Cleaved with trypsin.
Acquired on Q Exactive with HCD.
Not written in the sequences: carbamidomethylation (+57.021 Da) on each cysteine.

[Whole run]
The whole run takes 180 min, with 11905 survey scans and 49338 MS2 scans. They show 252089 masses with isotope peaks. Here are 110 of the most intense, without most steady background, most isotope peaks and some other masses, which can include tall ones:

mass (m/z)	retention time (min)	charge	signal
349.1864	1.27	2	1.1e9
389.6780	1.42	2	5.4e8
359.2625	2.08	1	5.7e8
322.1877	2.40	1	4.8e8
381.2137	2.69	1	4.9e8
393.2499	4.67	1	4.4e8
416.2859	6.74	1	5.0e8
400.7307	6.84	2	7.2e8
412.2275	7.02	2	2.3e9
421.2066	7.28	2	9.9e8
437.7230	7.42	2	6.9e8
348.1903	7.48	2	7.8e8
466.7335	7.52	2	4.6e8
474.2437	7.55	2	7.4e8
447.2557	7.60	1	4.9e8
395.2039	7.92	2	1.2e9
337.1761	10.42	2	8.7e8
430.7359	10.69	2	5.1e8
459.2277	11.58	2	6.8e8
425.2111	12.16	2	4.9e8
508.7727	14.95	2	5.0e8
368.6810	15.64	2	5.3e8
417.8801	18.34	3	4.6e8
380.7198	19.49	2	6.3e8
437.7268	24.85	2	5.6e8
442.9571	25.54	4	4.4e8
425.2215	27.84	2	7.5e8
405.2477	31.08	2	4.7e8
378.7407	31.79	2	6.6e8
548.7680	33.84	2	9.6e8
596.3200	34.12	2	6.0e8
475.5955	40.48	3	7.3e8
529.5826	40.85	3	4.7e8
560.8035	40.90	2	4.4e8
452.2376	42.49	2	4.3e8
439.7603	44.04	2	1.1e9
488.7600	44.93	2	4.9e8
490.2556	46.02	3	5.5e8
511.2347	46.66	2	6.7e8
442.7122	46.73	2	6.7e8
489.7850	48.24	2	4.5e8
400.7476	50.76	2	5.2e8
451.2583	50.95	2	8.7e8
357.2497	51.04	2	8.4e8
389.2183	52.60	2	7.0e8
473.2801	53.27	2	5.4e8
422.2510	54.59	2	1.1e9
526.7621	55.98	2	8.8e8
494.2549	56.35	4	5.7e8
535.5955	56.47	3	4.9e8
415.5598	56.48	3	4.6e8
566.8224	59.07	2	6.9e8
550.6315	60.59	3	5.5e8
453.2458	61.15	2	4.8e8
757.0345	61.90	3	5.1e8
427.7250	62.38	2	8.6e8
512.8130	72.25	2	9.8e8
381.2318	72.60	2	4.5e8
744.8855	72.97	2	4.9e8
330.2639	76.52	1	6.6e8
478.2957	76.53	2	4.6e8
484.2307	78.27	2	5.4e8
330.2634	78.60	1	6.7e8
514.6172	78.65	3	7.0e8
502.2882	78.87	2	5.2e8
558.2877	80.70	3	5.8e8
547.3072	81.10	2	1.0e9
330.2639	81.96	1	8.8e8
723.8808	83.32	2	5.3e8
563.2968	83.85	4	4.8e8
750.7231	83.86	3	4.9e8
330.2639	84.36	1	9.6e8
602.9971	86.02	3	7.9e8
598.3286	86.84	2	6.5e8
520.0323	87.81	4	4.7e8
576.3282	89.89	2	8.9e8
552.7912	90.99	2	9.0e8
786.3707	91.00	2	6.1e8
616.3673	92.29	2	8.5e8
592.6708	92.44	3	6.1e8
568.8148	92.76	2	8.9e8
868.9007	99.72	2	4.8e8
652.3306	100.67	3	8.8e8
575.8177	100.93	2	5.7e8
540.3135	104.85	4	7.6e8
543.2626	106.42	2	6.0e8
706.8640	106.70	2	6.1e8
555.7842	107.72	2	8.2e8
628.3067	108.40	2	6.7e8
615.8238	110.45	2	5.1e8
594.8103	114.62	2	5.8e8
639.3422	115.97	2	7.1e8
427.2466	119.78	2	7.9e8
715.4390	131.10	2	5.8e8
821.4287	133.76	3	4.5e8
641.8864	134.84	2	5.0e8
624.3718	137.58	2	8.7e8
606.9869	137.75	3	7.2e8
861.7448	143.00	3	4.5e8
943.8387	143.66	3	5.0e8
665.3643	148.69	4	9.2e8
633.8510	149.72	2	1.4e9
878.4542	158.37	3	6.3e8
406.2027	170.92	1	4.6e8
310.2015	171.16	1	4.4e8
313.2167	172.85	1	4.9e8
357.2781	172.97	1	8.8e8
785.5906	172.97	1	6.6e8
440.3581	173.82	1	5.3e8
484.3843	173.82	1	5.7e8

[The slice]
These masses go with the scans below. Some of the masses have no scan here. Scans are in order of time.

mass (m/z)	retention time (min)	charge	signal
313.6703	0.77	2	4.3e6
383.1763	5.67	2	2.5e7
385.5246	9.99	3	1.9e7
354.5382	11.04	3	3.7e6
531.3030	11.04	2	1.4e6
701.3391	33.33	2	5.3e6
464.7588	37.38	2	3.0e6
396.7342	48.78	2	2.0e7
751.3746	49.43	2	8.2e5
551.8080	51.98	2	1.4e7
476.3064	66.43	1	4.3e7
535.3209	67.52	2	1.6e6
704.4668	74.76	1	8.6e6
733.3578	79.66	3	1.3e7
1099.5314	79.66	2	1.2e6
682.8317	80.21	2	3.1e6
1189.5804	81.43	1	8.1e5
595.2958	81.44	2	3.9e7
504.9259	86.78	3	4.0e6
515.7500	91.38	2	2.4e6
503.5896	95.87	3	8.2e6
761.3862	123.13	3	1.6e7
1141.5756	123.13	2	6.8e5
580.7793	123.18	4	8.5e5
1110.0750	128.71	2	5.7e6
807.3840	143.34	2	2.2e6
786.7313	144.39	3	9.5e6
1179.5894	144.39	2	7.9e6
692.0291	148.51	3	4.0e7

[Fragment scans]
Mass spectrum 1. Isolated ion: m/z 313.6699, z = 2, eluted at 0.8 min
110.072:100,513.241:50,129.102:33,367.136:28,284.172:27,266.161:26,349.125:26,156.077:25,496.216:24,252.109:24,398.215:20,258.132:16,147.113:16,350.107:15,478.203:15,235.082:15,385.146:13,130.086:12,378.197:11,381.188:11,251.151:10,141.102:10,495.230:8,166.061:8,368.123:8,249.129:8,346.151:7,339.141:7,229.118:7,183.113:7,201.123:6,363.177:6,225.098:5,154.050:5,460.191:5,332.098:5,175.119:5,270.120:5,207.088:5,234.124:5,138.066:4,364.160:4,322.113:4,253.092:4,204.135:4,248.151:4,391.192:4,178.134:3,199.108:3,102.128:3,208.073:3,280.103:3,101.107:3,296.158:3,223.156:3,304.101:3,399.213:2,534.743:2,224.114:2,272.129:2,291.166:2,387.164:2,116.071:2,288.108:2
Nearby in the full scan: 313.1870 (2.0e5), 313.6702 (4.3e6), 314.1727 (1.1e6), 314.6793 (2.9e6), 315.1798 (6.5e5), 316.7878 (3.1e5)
Fragment ions: none made
Peptide: unidentified

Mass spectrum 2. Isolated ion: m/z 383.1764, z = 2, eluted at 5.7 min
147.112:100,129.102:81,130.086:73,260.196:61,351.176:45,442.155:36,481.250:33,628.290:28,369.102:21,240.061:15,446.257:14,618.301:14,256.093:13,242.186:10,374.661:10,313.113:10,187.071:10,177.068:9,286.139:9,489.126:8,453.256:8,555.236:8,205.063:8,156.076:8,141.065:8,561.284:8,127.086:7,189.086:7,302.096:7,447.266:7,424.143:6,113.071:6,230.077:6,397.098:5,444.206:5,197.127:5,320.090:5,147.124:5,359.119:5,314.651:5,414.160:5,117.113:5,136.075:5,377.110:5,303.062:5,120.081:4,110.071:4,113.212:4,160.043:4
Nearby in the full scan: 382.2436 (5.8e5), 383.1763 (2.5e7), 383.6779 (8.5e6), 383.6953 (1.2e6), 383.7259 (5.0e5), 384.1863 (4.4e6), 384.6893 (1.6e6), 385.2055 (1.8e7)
Fragment ions: 147.11: y1 | 260.20: y2 | 446.26: y4 | 561.28: y5 | 618.30: y6 | 205.06: b2 | 320.09: b3 | 377.11: b4 | 129.10: y1-18 | 130.09: y1-17 | 242.19: y2-18 | 141.07: b2-64 | 256.09: b3-64 | 313.11: b4-64 | 442.16: b5-64 | 555.24: b6-64 | 177.07: a2 | 351.18: precursor-64^2+ | 374.66: precursor-17^2+ | 230.08: internal GDG | 302.10: internal DGE | 359.12: internal GDGE
Peptide: M[Oxidation]GDGEIK (confidence 99%)

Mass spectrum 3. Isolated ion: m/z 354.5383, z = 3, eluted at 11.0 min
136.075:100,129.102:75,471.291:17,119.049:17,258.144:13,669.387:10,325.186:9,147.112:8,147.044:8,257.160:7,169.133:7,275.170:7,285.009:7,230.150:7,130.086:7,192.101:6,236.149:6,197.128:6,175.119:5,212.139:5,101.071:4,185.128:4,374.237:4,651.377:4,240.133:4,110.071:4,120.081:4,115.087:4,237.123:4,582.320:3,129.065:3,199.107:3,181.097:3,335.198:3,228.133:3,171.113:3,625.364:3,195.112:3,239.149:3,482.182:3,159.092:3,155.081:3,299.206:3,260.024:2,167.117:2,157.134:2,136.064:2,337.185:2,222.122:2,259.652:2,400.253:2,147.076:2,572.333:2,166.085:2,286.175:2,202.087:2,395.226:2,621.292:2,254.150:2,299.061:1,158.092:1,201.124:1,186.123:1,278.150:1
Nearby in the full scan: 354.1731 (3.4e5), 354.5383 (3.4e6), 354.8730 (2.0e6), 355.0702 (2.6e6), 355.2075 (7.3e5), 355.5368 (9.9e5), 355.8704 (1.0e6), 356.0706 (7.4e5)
Fragment ions: 147.11: y1 | 275.17: y2 | 374.24: y3 | 471.29: y4 | 236.15: y4^2+ | 572.33: y5 | 669.39: y6 | 335.20: y6^2+ | 129.10: y1-18 | 130.09: y1-17 | 257.16: y2-18 | 258.14: y2-17 | 651.38: y6-18 | 237.12: a2 | 169.13: internal PV-28 | 171.11: internal PT-28 | 181.10: internal PT-18 | 197.13: internal PV | 199.11: internal PT | 212.14: internal TK-18 | 228.13: internal VQ | 230.15: internal TK | 325.19: internal PVQ | 395.23: internal PTPV | 101.07: immonium Q | 136.08: immonium Y
Peptide: YTKPTPVQK (confidence 99%)

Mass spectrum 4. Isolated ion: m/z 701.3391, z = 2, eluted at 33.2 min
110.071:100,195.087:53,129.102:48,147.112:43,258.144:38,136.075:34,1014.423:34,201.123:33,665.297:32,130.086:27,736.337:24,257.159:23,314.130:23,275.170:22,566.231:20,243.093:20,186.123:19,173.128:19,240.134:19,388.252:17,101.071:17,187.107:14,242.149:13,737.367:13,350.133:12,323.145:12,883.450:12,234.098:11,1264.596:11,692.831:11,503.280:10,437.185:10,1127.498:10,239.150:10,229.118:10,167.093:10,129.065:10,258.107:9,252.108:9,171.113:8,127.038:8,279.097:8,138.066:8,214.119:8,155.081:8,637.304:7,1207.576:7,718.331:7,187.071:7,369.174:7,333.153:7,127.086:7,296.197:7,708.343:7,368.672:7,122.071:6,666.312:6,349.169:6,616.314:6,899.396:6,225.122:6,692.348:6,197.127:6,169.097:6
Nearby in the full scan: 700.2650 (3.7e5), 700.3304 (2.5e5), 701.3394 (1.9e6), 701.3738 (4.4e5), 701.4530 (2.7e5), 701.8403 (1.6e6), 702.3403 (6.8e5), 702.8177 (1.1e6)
Fragment ions: 147.11: y1 | 275.17: y2 | 388.25: y3 | 503.28: y4 | 1207.58: y11 | 1264.60: y12 | 195.09: b2 | 252.11: b3 | 323.15: b4 | 437.19: b5 | 566.23: b6 | 665.30: b7 | 333.15: b7^2+ | 736.34: b8 | 368.67: b8^2+ | 899.40: b9 | 1014.42: b10 | 1127.50: b11 | 129.10: y1-18 | 130.09: y1-17 | 257.16: y2-18 | 258.14: y2-17 | 234.10: b3-18 | 718.33: b8-18 | 167.09: a2 | 637.30: a7 | 708.34: a8 | 692.83: precursor-17^2+ | 129.07: internal GA | 171.11: internal VA | 201.12: internal EV-28 | 229.12: internal EV | 242.15: internal IQ | 279.10: internal YD | 350.13: internal AYD | 101.07: immonium Q | 110.07: immonium H | 136.08: immonium Y
Peptide: HGGANEVAYDIQK (confidence 99%)

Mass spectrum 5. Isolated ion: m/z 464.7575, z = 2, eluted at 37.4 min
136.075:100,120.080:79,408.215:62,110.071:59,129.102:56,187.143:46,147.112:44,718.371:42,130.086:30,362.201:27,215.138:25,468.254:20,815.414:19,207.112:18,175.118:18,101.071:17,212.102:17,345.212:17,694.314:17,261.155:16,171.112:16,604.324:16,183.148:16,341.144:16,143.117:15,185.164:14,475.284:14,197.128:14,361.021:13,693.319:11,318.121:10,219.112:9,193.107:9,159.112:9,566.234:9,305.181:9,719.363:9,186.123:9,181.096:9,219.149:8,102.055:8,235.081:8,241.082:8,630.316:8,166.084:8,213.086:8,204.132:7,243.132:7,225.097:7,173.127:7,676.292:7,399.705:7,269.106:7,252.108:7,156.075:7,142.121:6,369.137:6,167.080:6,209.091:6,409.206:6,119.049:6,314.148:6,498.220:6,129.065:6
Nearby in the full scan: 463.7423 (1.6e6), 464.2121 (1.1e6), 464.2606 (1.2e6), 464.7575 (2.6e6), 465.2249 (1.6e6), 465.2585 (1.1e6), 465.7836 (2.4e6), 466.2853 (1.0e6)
Fragment ions: 147.11: y1 | 204.13: y2 | 261.16: y3 | 362.20: y4 | 475.28: y5 | 604.32: y6 | 718.37: y7 | 815.41: y8 | 408.22: y8^2+ | 129.10: y1-18 | 130.09: y1-17 | 186.12: y2-18 | 399.71: y8-17^2+ | 183.15: a2 | 341.14: internal PNE | 102.06: immonium E
Peptide: LPNELTGGK (confidence 99%)

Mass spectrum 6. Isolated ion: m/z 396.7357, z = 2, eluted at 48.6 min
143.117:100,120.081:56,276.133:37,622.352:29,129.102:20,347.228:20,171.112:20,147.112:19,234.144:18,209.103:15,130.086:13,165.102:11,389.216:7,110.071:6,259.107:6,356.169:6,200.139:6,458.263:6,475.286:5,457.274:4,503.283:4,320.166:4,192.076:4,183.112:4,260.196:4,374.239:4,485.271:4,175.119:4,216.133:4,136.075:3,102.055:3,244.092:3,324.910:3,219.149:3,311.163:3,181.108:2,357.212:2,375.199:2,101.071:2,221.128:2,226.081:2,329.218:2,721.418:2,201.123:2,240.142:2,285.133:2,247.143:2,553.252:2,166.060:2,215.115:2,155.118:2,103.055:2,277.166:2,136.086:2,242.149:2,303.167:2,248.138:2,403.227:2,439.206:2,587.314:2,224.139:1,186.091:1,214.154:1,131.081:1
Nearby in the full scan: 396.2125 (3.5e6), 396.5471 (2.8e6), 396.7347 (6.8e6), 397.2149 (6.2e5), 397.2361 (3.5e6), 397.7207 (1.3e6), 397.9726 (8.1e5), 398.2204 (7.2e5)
Fragment ions: 147.11: y1 | 234.14: y2 | 347.23: y3 | 475.29: y4 | 622.35: y5 | 721.42: y6 | 171.11: b2 | 129.10: y1-18 | 130.09: y1-17 | 216.13: y2-18 | 329.22: y3-18 | 457.27: y4-18 | 458.26: y4-17 | 303.17: y5-17^2+ | 143.12: a2 | 183.11: internal LS-18 | 201.12: internal LS | 214.15: internal QL-28 | 219.15: internal VF-28 | 242.15: internal QL | 247.14: internal VF | 248.14: internal FQ-28 | 276.13: internal FQ | 375.20: internal VFQ | 389.22: internal FQL | 101.07: immonium Q | 120.08: immonium F
Peptide: AVFQLSK (confidence 98%)

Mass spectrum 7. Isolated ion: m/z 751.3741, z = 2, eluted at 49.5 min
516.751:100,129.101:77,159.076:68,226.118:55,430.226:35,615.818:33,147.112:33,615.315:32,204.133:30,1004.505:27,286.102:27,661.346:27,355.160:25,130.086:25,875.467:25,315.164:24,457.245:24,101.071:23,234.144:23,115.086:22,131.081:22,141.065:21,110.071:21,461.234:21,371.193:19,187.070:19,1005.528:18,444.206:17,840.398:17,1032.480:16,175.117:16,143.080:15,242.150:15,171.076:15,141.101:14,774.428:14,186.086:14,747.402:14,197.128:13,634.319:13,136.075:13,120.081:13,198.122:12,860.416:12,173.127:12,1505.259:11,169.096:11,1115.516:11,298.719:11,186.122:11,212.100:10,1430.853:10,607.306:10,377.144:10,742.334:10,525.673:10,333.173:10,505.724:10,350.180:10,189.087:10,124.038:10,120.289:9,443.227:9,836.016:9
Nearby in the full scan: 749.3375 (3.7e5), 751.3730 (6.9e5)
Fragment ions: 147.11: y1 | 204.13: y2 | 333.17: y3 | 461.23: y4 | 661.35: y6 | 774.43: y7 | 875.47: y8 | 1004.51: y9 | 615.32: y11^2+ | 159.08: b2 | 129.10: y1-18 | 130.09: y1-17 | 186.12: y2-18 | 315.16: y3-18 | 443.23: y4-18 | 444.21: y4-17 | 141.07: b2-18 | 131.08: a2 | 355.16: internal PQE | 101.07: immonium Q | 615.82: y11^2+ iso1
Peptide: SANPQETLSIQEGK (confidence 99%)

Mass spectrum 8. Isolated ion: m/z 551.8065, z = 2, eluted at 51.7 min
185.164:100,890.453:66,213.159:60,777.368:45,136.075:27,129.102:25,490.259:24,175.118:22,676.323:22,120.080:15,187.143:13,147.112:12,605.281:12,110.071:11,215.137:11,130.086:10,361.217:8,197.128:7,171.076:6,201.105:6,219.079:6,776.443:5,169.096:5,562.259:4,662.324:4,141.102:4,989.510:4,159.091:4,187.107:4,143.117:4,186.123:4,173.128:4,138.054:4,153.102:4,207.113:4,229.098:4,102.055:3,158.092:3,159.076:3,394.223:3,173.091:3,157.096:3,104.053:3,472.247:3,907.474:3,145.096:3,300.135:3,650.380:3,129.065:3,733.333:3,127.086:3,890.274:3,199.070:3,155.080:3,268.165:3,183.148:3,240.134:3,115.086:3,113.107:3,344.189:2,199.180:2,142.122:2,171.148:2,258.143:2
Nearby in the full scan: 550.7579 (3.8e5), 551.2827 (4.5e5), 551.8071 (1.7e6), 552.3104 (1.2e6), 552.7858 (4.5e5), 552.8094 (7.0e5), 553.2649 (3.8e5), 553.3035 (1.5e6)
Fragment ions: 175.12: y1 | 361.22: y3 | 490.26: y4 | 605.28: y5 | 676.32: y6 | 777.37: y7 | 890.45: y8 | 213.16: b2 | 158.09: y1-17 | 344.19: y3-17 | 472.25: y4-18 | 185.16: a2 | 145.10: internal TA-28 | 155.08: internal TA-18 | 169.10: internal SV-18 | 173.09: internal TA | 187.11: internal SV | 187.14: internal IT-28 | 197.13: internal IT-18 | 215.14: internal IT | 102.06: immonium E
Peptide: IVITADESVR (confidence 99%)

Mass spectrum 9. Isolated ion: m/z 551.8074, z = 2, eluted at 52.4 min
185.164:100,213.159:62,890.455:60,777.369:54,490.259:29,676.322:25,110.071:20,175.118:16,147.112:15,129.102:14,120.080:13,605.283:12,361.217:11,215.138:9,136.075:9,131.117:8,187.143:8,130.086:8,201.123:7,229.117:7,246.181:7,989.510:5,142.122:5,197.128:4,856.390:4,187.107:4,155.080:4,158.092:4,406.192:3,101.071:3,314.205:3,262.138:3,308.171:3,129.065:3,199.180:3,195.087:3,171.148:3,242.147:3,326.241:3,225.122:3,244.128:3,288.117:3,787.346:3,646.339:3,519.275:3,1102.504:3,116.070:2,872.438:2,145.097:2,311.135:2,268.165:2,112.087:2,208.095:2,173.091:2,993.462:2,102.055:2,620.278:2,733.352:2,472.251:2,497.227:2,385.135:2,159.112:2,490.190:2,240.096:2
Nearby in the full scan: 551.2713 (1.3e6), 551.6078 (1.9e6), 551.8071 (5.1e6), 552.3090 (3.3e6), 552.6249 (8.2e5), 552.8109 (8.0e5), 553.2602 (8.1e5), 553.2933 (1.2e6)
The same precursor as scan 8. Shared peaks include that scan's b2, y1, y3, y4, y5, y6, y7 and y8.
Fragment ions: 175.12: y1 | 361.22: y3 | 490.26: y4 | 605.28: y5 | 676.32: y6 | 777.37: y7 | 890.46: y8 | 989.51: y9 | 213.16: b2 | 326.24: b3 | 158.09: y1-17 | 472.25: y4-18 | 872.44: y8-18 | 185.16: a2 | 145.10: internal TA-28 | 155.08: internal TA-18 | 159.11: internal SV-28 | 173.09: internal TA | 187.11: internal SV | 187.14: internal IT-28 | 197.13: internal IT-18 | 215.14: internal IT | 288.12: internal TAD | 314.21: internal VIT | 102.06: immonium E | 112.09: immonium R-17
Peptide: IVITADESVR (confidence 99%)

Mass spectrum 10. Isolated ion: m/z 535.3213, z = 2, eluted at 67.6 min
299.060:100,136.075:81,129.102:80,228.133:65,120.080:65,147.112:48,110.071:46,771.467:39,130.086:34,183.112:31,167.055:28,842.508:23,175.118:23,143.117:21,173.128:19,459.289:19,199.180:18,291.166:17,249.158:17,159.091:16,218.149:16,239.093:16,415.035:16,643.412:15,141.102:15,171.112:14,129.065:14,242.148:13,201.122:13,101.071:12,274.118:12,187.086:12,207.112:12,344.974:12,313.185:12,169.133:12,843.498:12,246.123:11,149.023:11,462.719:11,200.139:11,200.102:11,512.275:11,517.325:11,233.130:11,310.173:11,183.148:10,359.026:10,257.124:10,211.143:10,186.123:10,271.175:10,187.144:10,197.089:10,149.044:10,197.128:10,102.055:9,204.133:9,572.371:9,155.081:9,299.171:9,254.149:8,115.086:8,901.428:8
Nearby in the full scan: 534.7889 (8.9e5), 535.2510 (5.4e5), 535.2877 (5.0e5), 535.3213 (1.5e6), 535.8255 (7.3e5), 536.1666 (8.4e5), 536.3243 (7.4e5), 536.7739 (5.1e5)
Fragment ions: 147.11: y1 | 218.15: y2 | 459.29: y5 | 572.37: y6 | 643.41: y7 | 771.47: y9 | 842.51: y10 | 129.07: b2 | 228.13: b3 | 299.17: b4 | 129.10: y1-18 | 130.09: y1-17 | 201.12: y2-17 | 101.07: a2 | 200.14: a3 | 271.18: a4 | 200.10: internal AGA | 242.15: internal AVA | 313.19: internal GAAL
Peptide: GAVAGAALGALAK (confidence 99%)

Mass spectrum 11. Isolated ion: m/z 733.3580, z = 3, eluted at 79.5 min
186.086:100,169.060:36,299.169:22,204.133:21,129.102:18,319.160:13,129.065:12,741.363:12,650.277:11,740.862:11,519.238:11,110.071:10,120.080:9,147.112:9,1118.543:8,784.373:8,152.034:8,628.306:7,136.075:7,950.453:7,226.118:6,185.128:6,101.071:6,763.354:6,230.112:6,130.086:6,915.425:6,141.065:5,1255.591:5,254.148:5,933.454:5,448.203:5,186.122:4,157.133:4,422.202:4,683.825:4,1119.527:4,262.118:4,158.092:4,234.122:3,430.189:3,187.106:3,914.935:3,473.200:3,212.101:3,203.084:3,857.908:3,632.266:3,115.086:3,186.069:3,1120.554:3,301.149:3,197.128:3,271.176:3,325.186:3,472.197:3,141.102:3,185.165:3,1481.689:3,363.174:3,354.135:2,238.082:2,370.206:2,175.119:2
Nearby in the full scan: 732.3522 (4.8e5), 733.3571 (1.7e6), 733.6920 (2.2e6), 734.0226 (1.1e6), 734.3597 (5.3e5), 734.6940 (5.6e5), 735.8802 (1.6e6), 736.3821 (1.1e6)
Fragment ions: 147.11: y1 | 204.13: y2 | 319.16: y3 | 448.20: y4 | 519.24: y5 | 650.28: y6 | 763.35: y7 | 1118.54: y11 | 1255.59: y12 | 628.31: y12^2+ | 740.86: y14^2+ | 784.37: y15^2+ | 857.91: y16^2+ | 914.94: y17^2+ | 950.45: y18^2+ | 186.09: b2 | 299.17: b3 | 370.21: b4 | 129.10: y1-18 | 130.09: y1-17 | 186.12: y2-18 | 187.11: y2-17 | 301.15: y3-18 | 430.19: y4-18 | 632.27: y6-18 | 683.83: y13-17^2+ | 169.06: b2-17 | 1119.53: b11-18 | 158.09: a2 | 271.18: a3 | 157.13: internal IA-28 | 185.13: internal IA | 203.08: internal MA | 226.12: internal PQ | 234.12: internal NF-28 | 262.12: internal NF | 363.17: internal PQH | 101.07: immonium Q | 110.07: immonium H | 120.08: immonium F | 741.36: y14^2+ iso1
Peptide: GQIANFSPQHGQGIIMAEDGK (confidence 99%)

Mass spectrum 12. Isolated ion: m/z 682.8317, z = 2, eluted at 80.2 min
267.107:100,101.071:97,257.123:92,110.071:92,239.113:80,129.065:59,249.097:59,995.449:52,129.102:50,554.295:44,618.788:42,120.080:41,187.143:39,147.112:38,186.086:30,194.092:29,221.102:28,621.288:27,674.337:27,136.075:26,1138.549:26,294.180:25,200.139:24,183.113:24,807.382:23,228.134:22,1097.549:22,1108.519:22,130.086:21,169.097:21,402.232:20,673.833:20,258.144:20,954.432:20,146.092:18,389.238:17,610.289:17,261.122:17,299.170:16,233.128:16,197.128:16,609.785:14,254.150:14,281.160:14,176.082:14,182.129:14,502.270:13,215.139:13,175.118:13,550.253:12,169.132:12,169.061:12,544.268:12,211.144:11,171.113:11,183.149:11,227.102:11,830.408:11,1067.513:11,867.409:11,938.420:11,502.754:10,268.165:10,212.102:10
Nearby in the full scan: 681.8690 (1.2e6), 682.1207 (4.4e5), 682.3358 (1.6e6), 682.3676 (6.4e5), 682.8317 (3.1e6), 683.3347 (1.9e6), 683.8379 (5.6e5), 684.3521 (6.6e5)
Fragment ions: 147.11: y1 | 294.18: y2 | 554.30: y4 | 830.41: y6 | 267.11: b2 | 129.10: y1-18 | 130.09: y1-17 | 249.10: b2-18 | 239.11: a2 | 268.17: internal PAV | 110.07: immonium H | 120.08: immonium F | 136.08: immonium Y
Peptide: HEPAVFEPYFK picked at isotope +1 (confidence 90%)

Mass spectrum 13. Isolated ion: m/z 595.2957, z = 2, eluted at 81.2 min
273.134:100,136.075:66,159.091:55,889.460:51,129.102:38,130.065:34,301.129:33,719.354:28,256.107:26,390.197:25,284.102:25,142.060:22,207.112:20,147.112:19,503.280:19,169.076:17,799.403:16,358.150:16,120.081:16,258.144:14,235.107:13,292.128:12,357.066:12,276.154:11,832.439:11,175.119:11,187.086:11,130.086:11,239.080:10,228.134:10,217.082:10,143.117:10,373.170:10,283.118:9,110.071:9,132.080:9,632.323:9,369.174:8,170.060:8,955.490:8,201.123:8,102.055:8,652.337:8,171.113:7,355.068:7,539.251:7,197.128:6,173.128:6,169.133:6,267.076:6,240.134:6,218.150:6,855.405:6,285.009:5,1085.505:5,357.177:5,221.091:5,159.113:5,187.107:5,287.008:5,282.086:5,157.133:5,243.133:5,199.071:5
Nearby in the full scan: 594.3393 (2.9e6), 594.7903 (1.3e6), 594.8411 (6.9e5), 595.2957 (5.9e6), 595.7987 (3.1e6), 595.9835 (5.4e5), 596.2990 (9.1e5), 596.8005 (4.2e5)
Fragment ions: 147.11: y1 | 276.15: y2 | 390.20: y3 | 503.28: y4 | 632.32: y5 | 719.35: y6 | 832.44: y7 | 889.46: y8 | 301.13: b2 | 358.15: b3 | 129.10: y1-18 | 130.09: y1-17 | 258.14: y2-18 | 373.17: y3-17 | 283.12: b2-18 | 284.10: b2-17 | 273.13: a2 | 143.12: internal GL-28 | 171.11: internal GL | 173.13: internal LS-28 | 199.07: internal SE-18 | 201.12: internal LS | 217.08: internal SE | 228.13: internal LN | 243.13: internal EL | 357.18: internal ELN | 102.06: immonium E | 159.09: immonium W
Peptide: NWGLSELNEK (confidence 99%)

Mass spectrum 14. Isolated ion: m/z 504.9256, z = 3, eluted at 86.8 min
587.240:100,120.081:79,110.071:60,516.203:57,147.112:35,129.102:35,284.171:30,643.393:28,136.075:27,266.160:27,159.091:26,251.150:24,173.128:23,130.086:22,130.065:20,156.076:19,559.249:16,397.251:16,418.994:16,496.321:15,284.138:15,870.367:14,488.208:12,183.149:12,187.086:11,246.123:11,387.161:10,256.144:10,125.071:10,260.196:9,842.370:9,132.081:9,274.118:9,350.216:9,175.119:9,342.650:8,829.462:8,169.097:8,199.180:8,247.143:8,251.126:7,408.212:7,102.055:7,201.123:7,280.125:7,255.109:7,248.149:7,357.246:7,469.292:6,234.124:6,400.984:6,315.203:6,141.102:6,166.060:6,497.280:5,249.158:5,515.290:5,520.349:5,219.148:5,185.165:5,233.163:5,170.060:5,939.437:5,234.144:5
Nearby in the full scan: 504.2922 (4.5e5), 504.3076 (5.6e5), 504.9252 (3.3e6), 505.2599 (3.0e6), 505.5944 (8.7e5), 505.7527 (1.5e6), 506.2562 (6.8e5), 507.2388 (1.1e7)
Fragment ions: 147.11: y1 | 284.17: y2 | 397.25: y3 | 496.32: y4 | 643.39: y5 | 829.46: y6 | 387.16: b3 | 516.20: b4 | 587.24: b5 | 342.65: b6^2+ | 870.37: b7 | 129.10: y1-18 | 130.09: y1-17 | 266.16: y2-18 | 255.11: b2-17 | 488.21: a4 | 559.25: a5 | 842.37: a7 | 141.10: internal AP-28 | 169.10: internal AP | 219.15: internal FV-28 | 247.14: internal FV | 251.15: internal LH | 256.14: internal PW-28 | 284.14: internal PW | 350.22: internal VLH | 102.06: immonium E | 110.07: immonium H | 120.08: immonium F | 159.09: immonium W
Peptide: DRDEAPWFVLHK (confidence 99%)

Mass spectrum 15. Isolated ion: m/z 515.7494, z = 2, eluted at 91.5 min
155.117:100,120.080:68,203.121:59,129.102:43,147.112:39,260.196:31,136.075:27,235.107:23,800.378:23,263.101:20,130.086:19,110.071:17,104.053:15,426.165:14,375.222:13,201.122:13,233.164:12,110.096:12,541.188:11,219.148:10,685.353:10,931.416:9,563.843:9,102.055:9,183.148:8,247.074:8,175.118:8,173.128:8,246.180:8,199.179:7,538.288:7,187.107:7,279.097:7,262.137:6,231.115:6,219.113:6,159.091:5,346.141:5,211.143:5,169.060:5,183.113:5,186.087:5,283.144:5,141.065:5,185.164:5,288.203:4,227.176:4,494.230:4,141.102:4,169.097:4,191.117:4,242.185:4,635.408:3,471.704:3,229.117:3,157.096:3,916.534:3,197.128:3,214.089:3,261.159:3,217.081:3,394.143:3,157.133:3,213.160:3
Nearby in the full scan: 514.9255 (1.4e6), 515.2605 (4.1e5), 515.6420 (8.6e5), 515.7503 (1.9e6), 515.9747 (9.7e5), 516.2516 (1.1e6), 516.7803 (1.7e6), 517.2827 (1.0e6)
Fragment ions: 147.11: y1 | 260.20: y2 | 375.22: y3 | 538.29: y4 | 685.35: y5 | 800.38: y6 | 931.42: y7 | 231.12: b2 | 346.14: b3 | 129.10: y1-18 | 130.09: y1-17 | 242.19: y2-18 | 203.12: a2 | 201.12: internal DL-28 | 229.12: internal DL | 235.11: internal DF-28 | 247.07: internal MD | 263.10: internal DF | 279.10: internal YD | 394.14: internal MDF | 426.17: internal DFY | 541.19: internal DFYD | 104.05: immonium M | 120.08: immonium F | 136.08: immonium Y
Peptide: VMDFYDLK (confidence 99%)

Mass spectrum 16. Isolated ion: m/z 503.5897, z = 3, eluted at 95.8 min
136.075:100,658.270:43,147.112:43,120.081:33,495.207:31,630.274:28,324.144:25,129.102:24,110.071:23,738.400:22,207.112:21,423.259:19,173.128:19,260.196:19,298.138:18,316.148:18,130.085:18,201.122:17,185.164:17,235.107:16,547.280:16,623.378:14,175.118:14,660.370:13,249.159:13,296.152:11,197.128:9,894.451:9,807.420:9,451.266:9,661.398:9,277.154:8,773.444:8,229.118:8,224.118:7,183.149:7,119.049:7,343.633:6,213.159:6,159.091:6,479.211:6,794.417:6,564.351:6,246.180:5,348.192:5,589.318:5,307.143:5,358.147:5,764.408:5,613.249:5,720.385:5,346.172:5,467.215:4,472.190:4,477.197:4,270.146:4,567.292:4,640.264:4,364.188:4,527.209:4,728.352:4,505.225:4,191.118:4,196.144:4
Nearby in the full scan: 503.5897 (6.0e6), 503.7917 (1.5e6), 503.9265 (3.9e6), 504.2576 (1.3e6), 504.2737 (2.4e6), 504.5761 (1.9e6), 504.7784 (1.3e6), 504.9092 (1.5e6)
Fragment ions: 147.11: y1 | 260.20: y2 | 423.26: y3 | 623.38: y5 | 738.40: y6 | 324.14: b2 | 495.21: b5 | 658.27: b6 | 129.10: y1-18 | 130.09: y1-17 | 720.39: y6-18 | 477.20: b5-18 | 640.26: b6-18 | 296.15: a2 | 467.22: a5 | 630.27: a6 | 173.13: internal SI-28 | 201.12: internal SI | 229.12: internal ID | 249.16: internal YI-28 | 277.15: internal YI | 298.14: internal IDS-18 | 316.15: internal IDS | 346.17: internal SIY-18 | 358.15: internal WGGG | 364.19: internal SIY | 479.21: internal YIDS | 110.07: immonium H | 136.08: immonium Y | 159.09: immonium W
Peptide: HWGGGYIDSIYLK (confidence 99%)

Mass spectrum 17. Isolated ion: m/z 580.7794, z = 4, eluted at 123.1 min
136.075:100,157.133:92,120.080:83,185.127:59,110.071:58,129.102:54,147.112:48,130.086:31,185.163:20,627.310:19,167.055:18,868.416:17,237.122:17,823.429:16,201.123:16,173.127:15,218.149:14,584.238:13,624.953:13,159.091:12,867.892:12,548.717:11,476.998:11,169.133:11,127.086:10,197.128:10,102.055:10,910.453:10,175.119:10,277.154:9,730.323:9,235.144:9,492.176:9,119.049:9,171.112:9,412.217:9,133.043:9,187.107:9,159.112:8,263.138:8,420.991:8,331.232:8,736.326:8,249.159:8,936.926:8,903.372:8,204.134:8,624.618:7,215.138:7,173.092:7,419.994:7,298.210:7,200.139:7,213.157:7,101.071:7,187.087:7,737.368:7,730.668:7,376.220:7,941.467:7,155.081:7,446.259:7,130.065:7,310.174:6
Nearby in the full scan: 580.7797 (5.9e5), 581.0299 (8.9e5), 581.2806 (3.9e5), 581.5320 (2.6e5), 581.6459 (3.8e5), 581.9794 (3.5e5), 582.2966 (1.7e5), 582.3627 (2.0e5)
Fragment ions: 147.11: y1 | 218.15: y2 | 331.23: y3 | 446.26: y4 | 737.37: y6 | 941.47: y8 | 867.89: y15^2+ | 624.62: y16^3+ | 736.33: y19^3+ | 185.13: b2 | 548.72: b9^2+ | 584.24: b10^2+ | 129.10: y1-18 | 130.09: y1-17 | 200.14: y2-18 | 201.12: y2-17 | 157.13: a2 | 155.08: internal AT-18 | 173.09: internal AT | 185.16: internal LV-28 | 213.16: internal LV | 101.07: immonium Q | 110.07: immonium H | 120.08: immonium F | 136.08: immonium Y | 624.95: y16^3+ iso1
Peptide: LATYHNQTEALVGFYQDLAK with a potassium ion in place of a proton (+37.956 Da); the site is not settled (confidence 90%)

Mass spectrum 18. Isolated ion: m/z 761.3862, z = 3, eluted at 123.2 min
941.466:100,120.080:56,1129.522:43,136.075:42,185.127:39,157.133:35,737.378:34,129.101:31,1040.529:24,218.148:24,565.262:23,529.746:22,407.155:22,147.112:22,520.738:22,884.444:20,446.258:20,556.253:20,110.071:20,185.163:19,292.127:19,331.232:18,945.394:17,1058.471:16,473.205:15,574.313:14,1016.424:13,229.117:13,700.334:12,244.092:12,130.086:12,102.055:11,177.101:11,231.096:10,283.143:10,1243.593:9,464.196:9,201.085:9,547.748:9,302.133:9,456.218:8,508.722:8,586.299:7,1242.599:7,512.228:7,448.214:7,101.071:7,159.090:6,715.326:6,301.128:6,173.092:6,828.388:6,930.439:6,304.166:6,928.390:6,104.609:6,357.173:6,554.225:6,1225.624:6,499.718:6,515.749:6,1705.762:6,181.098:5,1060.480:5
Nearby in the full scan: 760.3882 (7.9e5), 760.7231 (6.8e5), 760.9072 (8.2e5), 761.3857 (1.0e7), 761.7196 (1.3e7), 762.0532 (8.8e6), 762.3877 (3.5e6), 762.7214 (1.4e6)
Against scan 17, the neutral mass is about 37.95 Da lighter. Shared peaks include scan 17's b2, y1, y2, y3, y4, y6 and y8. Shifted by that mass, divided by the ion's charge: that scan's b9^2+ to 529.75, b10^2+ to 565.26.
Fragment ions: 147.11: y1 | 218.15: y2 | 331.23: y3 | 446.26: y4 | 574.31: y5 | 737.38: y6 | 884.44: y7 | 941.47: y8 | 1040.53: y9 | 185.13: b2 | 586.30: b5 | 700.33: b6 | 828.39: b7 | 1058.47: b9 | 529.75: b9^2+ | 1129.52: b10 | 565.26: b10^2+ | 1242.60: b11 | 129.10: y1-18 | 130.09: y1-17 | 456.22: b8-18^2+ | 520.74: b9-18^2+ | 556.25: b10-18^2+ | 157.13: a2 | 173.09: internal AT | 201.09: internal EA | 229.12: internal DL | 231.10: internal TE | 244.09: internal QD | 292.13: internal YQ | 301.13: internal YH | 302.13: internal TEA | 304.17: internal VGF | 357.17: internal QDL | 407.16: internal YQD | 101.07: immonium Q | 102.06: immonium E | 110.07: immonium H | 120.08: immonium F | 136.08: immonium Y | 1243.59: b11 iso1
Peptide: LATYHNQTEALVGFYQDLAK (confidence 99%)

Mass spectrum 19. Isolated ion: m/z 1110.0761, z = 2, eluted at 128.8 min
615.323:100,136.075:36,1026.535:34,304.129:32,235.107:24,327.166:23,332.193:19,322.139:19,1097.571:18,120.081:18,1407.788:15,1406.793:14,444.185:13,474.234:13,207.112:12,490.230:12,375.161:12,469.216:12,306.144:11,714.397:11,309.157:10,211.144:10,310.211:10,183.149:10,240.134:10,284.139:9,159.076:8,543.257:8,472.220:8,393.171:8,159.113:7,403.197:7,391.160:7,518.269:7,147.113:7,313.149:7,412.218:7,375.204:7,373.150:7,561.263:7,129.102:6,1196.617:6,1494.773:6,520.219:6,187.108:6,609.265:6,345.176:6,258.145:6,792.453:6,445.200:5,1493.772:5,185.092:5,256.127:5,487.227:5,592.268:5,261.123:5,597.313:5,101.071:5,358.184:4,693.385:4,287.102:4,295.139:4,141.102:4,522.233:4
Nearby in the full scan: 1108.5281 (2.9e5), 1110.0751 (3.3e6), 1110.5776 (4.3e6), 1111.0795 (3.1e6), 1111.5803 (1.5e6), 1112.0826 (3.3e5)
Fragment ions: 147.11: y1 | 332.19: y3 | 518.27: y4 | 615.32: y5 | 714.40: y6 | 1026.54: y9 | 1097.57: y10 | 235.11: b2 | 322.14: b3 | 129.10: y1-18 | 258.15: y2-17 | 304.13: b3-18 | 403.20: b4-18 | 490.23: b5-18 | 561.26: b6-18 | 207.11: a2 | 159.08: internal AS | 159.11: internal SV-28 | 183.15: internal PI-28 | 185.09: internal SP | 187.11: internal SV | 211.14: internal PI | 256.13: internal APS | 284.14: internal PW | 295.14: internal PSQ-18 | 306.14: internal SAF | 310.21: internal PIV | 313.15: internal PSQ | 345.18: internal ASVS | 412.22: internal PSQV | 469.22: internal PWGQ | 101.07: immonium Q | 120.08: immonium F | 136.08: immonium Y
Peptide: YASVSAFSPIVAPSQVPWGQK (confidence 99%)

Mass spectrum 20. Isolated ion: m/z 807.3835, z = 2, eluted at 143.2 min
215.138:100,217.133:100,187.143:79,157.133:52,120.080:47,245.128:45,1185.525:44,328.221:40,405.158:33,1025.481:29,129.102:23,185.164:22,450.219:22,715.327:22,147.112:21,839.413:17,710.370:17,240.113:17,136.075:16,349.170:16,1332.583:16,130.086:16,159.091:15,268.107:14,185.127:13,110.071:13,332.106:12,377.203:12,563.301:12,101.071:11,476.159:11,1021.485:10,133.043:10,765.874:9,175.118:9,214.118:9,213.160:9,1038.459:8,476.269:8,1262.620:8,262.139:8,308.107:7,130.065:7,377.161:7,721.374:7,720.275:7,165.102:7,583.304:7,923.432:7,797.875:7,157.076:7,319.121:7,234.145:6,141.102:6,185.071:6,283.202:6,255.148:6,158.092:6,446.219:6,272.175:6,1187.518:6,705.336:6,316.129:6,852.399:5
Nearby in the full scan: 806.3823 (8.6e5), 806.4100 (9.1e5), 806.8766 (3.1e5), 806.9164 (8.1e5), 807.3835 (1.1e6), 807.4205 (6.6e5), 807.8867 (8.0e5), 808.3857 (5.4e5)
Fragment ions: 147.11: y1 | 262.14: y2 | 349.17: y3 | 450.22: y4 | 563.30: y5 | 710.37: y6 | 839.41: y7 | 1025.48: y8 | 1185.53: y9 | 1332.58: y10 | 715.33: y11^2+ | 185.13: b2 | 129.10: y1-18 | 130.09: y1-17 | 157.13: a2 | 405.16: internal PFC | 476.16: internal CWE | 720.28: internal PFCWE | 120.08: immonium F | 133.04: immonium C(cam) | 159.09: immonium W
Peptide: AIPFCWEFLTSDK (confidence 99%)

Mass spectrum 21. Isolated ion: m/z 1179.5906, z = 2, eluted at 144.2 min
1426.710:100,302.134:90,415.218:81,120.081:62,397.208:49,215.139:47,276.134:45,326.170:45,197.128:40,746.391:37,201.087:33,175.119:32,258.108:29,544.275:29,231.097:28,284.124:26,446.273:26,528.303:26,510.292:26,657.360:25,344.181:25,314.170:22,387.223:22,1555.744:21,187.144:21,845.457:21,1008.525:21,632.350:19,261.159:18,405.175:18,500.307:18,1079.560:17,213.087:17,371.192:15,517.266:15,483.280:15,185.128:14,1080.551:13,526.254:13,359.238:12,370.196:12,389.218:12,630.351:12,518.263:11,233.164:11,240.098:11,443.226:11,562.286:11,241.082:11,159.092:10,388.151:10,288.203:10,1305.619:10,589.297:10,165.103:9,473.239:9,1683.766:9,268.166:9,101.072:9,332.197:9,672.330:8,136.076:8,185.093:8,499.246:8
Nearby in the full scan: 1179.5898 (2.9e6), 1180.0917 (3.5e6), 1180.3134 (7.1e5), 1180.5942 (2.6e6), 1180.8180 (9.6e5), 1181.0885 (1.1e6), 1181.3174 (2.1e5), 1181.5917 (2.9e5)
Fragment ions: 175.12: y1 | 288.20: y2 | 359.24: y3 | 446.27: y4 | 632.35: y5 | 746.39: y6 | 845.46: y7 | 1008.53: y8 | 1079.56: y9 | 1426.71: y12 | 1555.74: y13 | 215.14: b2 | 344.18: b3 | 415.22: b4 | 528.30: b5 | 197.13: b2-18 | 326.17: b3-18 | 397.21: b4-18 | 510.29: b5-18 | 657.36: b6-18 | 187.14: a2 | 387.22: a4 | 500.31: a5 | 185.09: internal PS | 185.13: internal AL | 201.09: internal EA | 213.09: internal TE-18 | 231.10: internal TE | 233.16: internal LF-28 | 240.10: internal QE-18 | 258.11: internal QE | 261.16: internal LF | 276.13: internal FQ | 284.12: internal TEA-18 | 302.13: internal TEA | 314.17: internal EAL | 332.20: internal ALF | 389.22: internal LFQ | 405.18: internal FQE | 518.26: internal LFQE | 101.07: immonium Q | 120.08: immonium F | 136.08: immonium Y | 159.09: immonium W
Peptide: LTEALFQEPSYAYVNWSAIR (confidence 99%)

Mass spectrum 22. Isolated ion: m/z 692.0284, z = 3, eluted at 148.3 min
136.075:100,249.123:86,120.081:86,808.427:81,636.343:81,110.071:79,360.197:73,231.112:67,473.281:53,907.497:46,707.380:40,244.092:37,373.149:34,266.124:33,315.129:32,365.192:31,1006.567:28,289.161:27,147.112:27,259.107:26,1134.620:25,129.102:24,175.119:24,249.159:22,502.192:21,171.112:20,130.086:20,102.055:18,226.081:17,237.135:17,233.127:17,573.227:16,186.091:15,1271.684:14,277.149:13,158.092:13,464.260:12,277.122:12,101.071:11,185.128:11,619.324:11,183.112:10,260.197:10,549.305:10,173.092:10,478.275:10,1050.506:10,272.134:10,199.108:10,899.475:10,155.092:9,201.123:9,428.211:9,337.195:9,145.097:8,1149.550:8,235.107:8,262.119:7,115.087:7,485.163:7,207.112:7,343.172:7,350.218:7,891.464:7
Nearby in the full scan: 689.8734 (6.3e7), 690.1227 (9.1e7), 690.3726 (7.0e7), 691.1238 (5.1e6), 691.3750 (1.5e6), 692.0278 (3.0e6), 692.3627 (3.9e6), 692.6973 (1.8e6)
Fragment ions: 175.12: y1 | 289.16: y3 | 360.20: y4 | 473.28: y5 | 636.34: y6 | 707.38: y7 | 808.43: y8 | 907.50: y9 | 1006.57: y10 | 1134.62: y11 | 1271.68: y12 | 899.48: y17^2+ | 158.09: y1-17 | 272.13: y3-17 | 343.17: y4-17 | 259.11: b2-18 | 373.15: b3-18 | 502.19: b4-18 | 573.23: b5-18 | 1050.51: b9-18 | 102.06: a1 | 249.12: a2 | 145.10: internal TA-28 | 173.09: internal TA | 183.11: internal VT-18 | 185.13: internal AL | 201.12: internal VT | 207.11: internal AY-28 | 226.08: internal NE-18 | 235.11: internal AY | 237.14: internal VH | 244.09: internal NE | 262.12: internal FN | 266.12: internal HQ | 315.13: internal NEA | 350.22: internal LVH | 365.19: internal VHQ | 428.21: internal NEAL | 464.26: internal VHQV | 478.28: internal LVHQ | 101.07: immonium Q | 110.07: immonium H | 120.08: immonium F | 136.08: immonium Y
Peptide: EFNEALVHQVVTAYLAGGR (confidence 99%)

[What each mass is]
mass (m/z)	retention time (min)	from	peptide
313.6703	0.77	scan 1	not assigned
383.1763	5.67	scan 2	M[Oxidation]GDGEIK
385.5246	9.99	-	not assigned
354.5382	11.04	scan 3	YTKPTPVQK
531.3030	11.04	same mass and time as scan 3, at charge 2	YTKPTPVQK
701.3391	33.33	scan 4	HGGANEVAYDIQK
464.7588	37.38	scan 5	LPNELTGGK
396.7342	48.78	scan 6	AVFQLSK
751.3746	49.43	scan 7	SANPQETLSIQEGK
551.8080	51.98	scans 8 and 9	IVITADESVR
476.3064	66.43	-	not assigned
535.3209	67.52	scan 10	GAVAGAALGALAK
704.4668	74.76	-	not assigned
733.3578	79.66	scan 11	GQIANFSPQHGQGIIMAEDGK
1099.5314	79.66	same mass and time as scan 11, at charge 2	GQIANFSPQHGQGIIMAEDGK
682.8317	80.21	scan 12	HEPAVFEPYFK picked at isotope +1
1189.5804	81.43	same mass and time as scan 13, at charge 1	NWGLSELNEK
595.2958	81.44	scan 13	NWGLSELNEK
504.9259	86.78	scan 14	DRDEAPWFVLHK
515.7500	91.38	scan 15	VMDFYDLK
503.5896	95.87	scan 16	HWGGGYIDSIYLK
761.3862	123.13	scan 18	LATYHNQTEALVGFYQDLAK
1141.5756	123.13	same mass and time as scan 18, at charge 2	LATYHNQTEALVGFYQDLAK
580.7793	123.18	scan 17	LATYHNQTEALVGFYQDLAK with a potassium ion in place of a proton (+37.956 Da); the site is not settled
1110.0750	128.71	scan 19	YASVSAFSPIVAPSQVPWGQK
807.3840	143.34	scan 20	AIPFCWEFLTSDK
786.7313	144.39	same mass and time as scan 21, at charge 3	LTEALFQEPSYAYVNWSAIR
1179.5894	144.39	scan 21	LTEALFQEPSYAYVNWSAIR
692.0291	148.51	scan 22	EFNEALVHQVVTAYLAGGR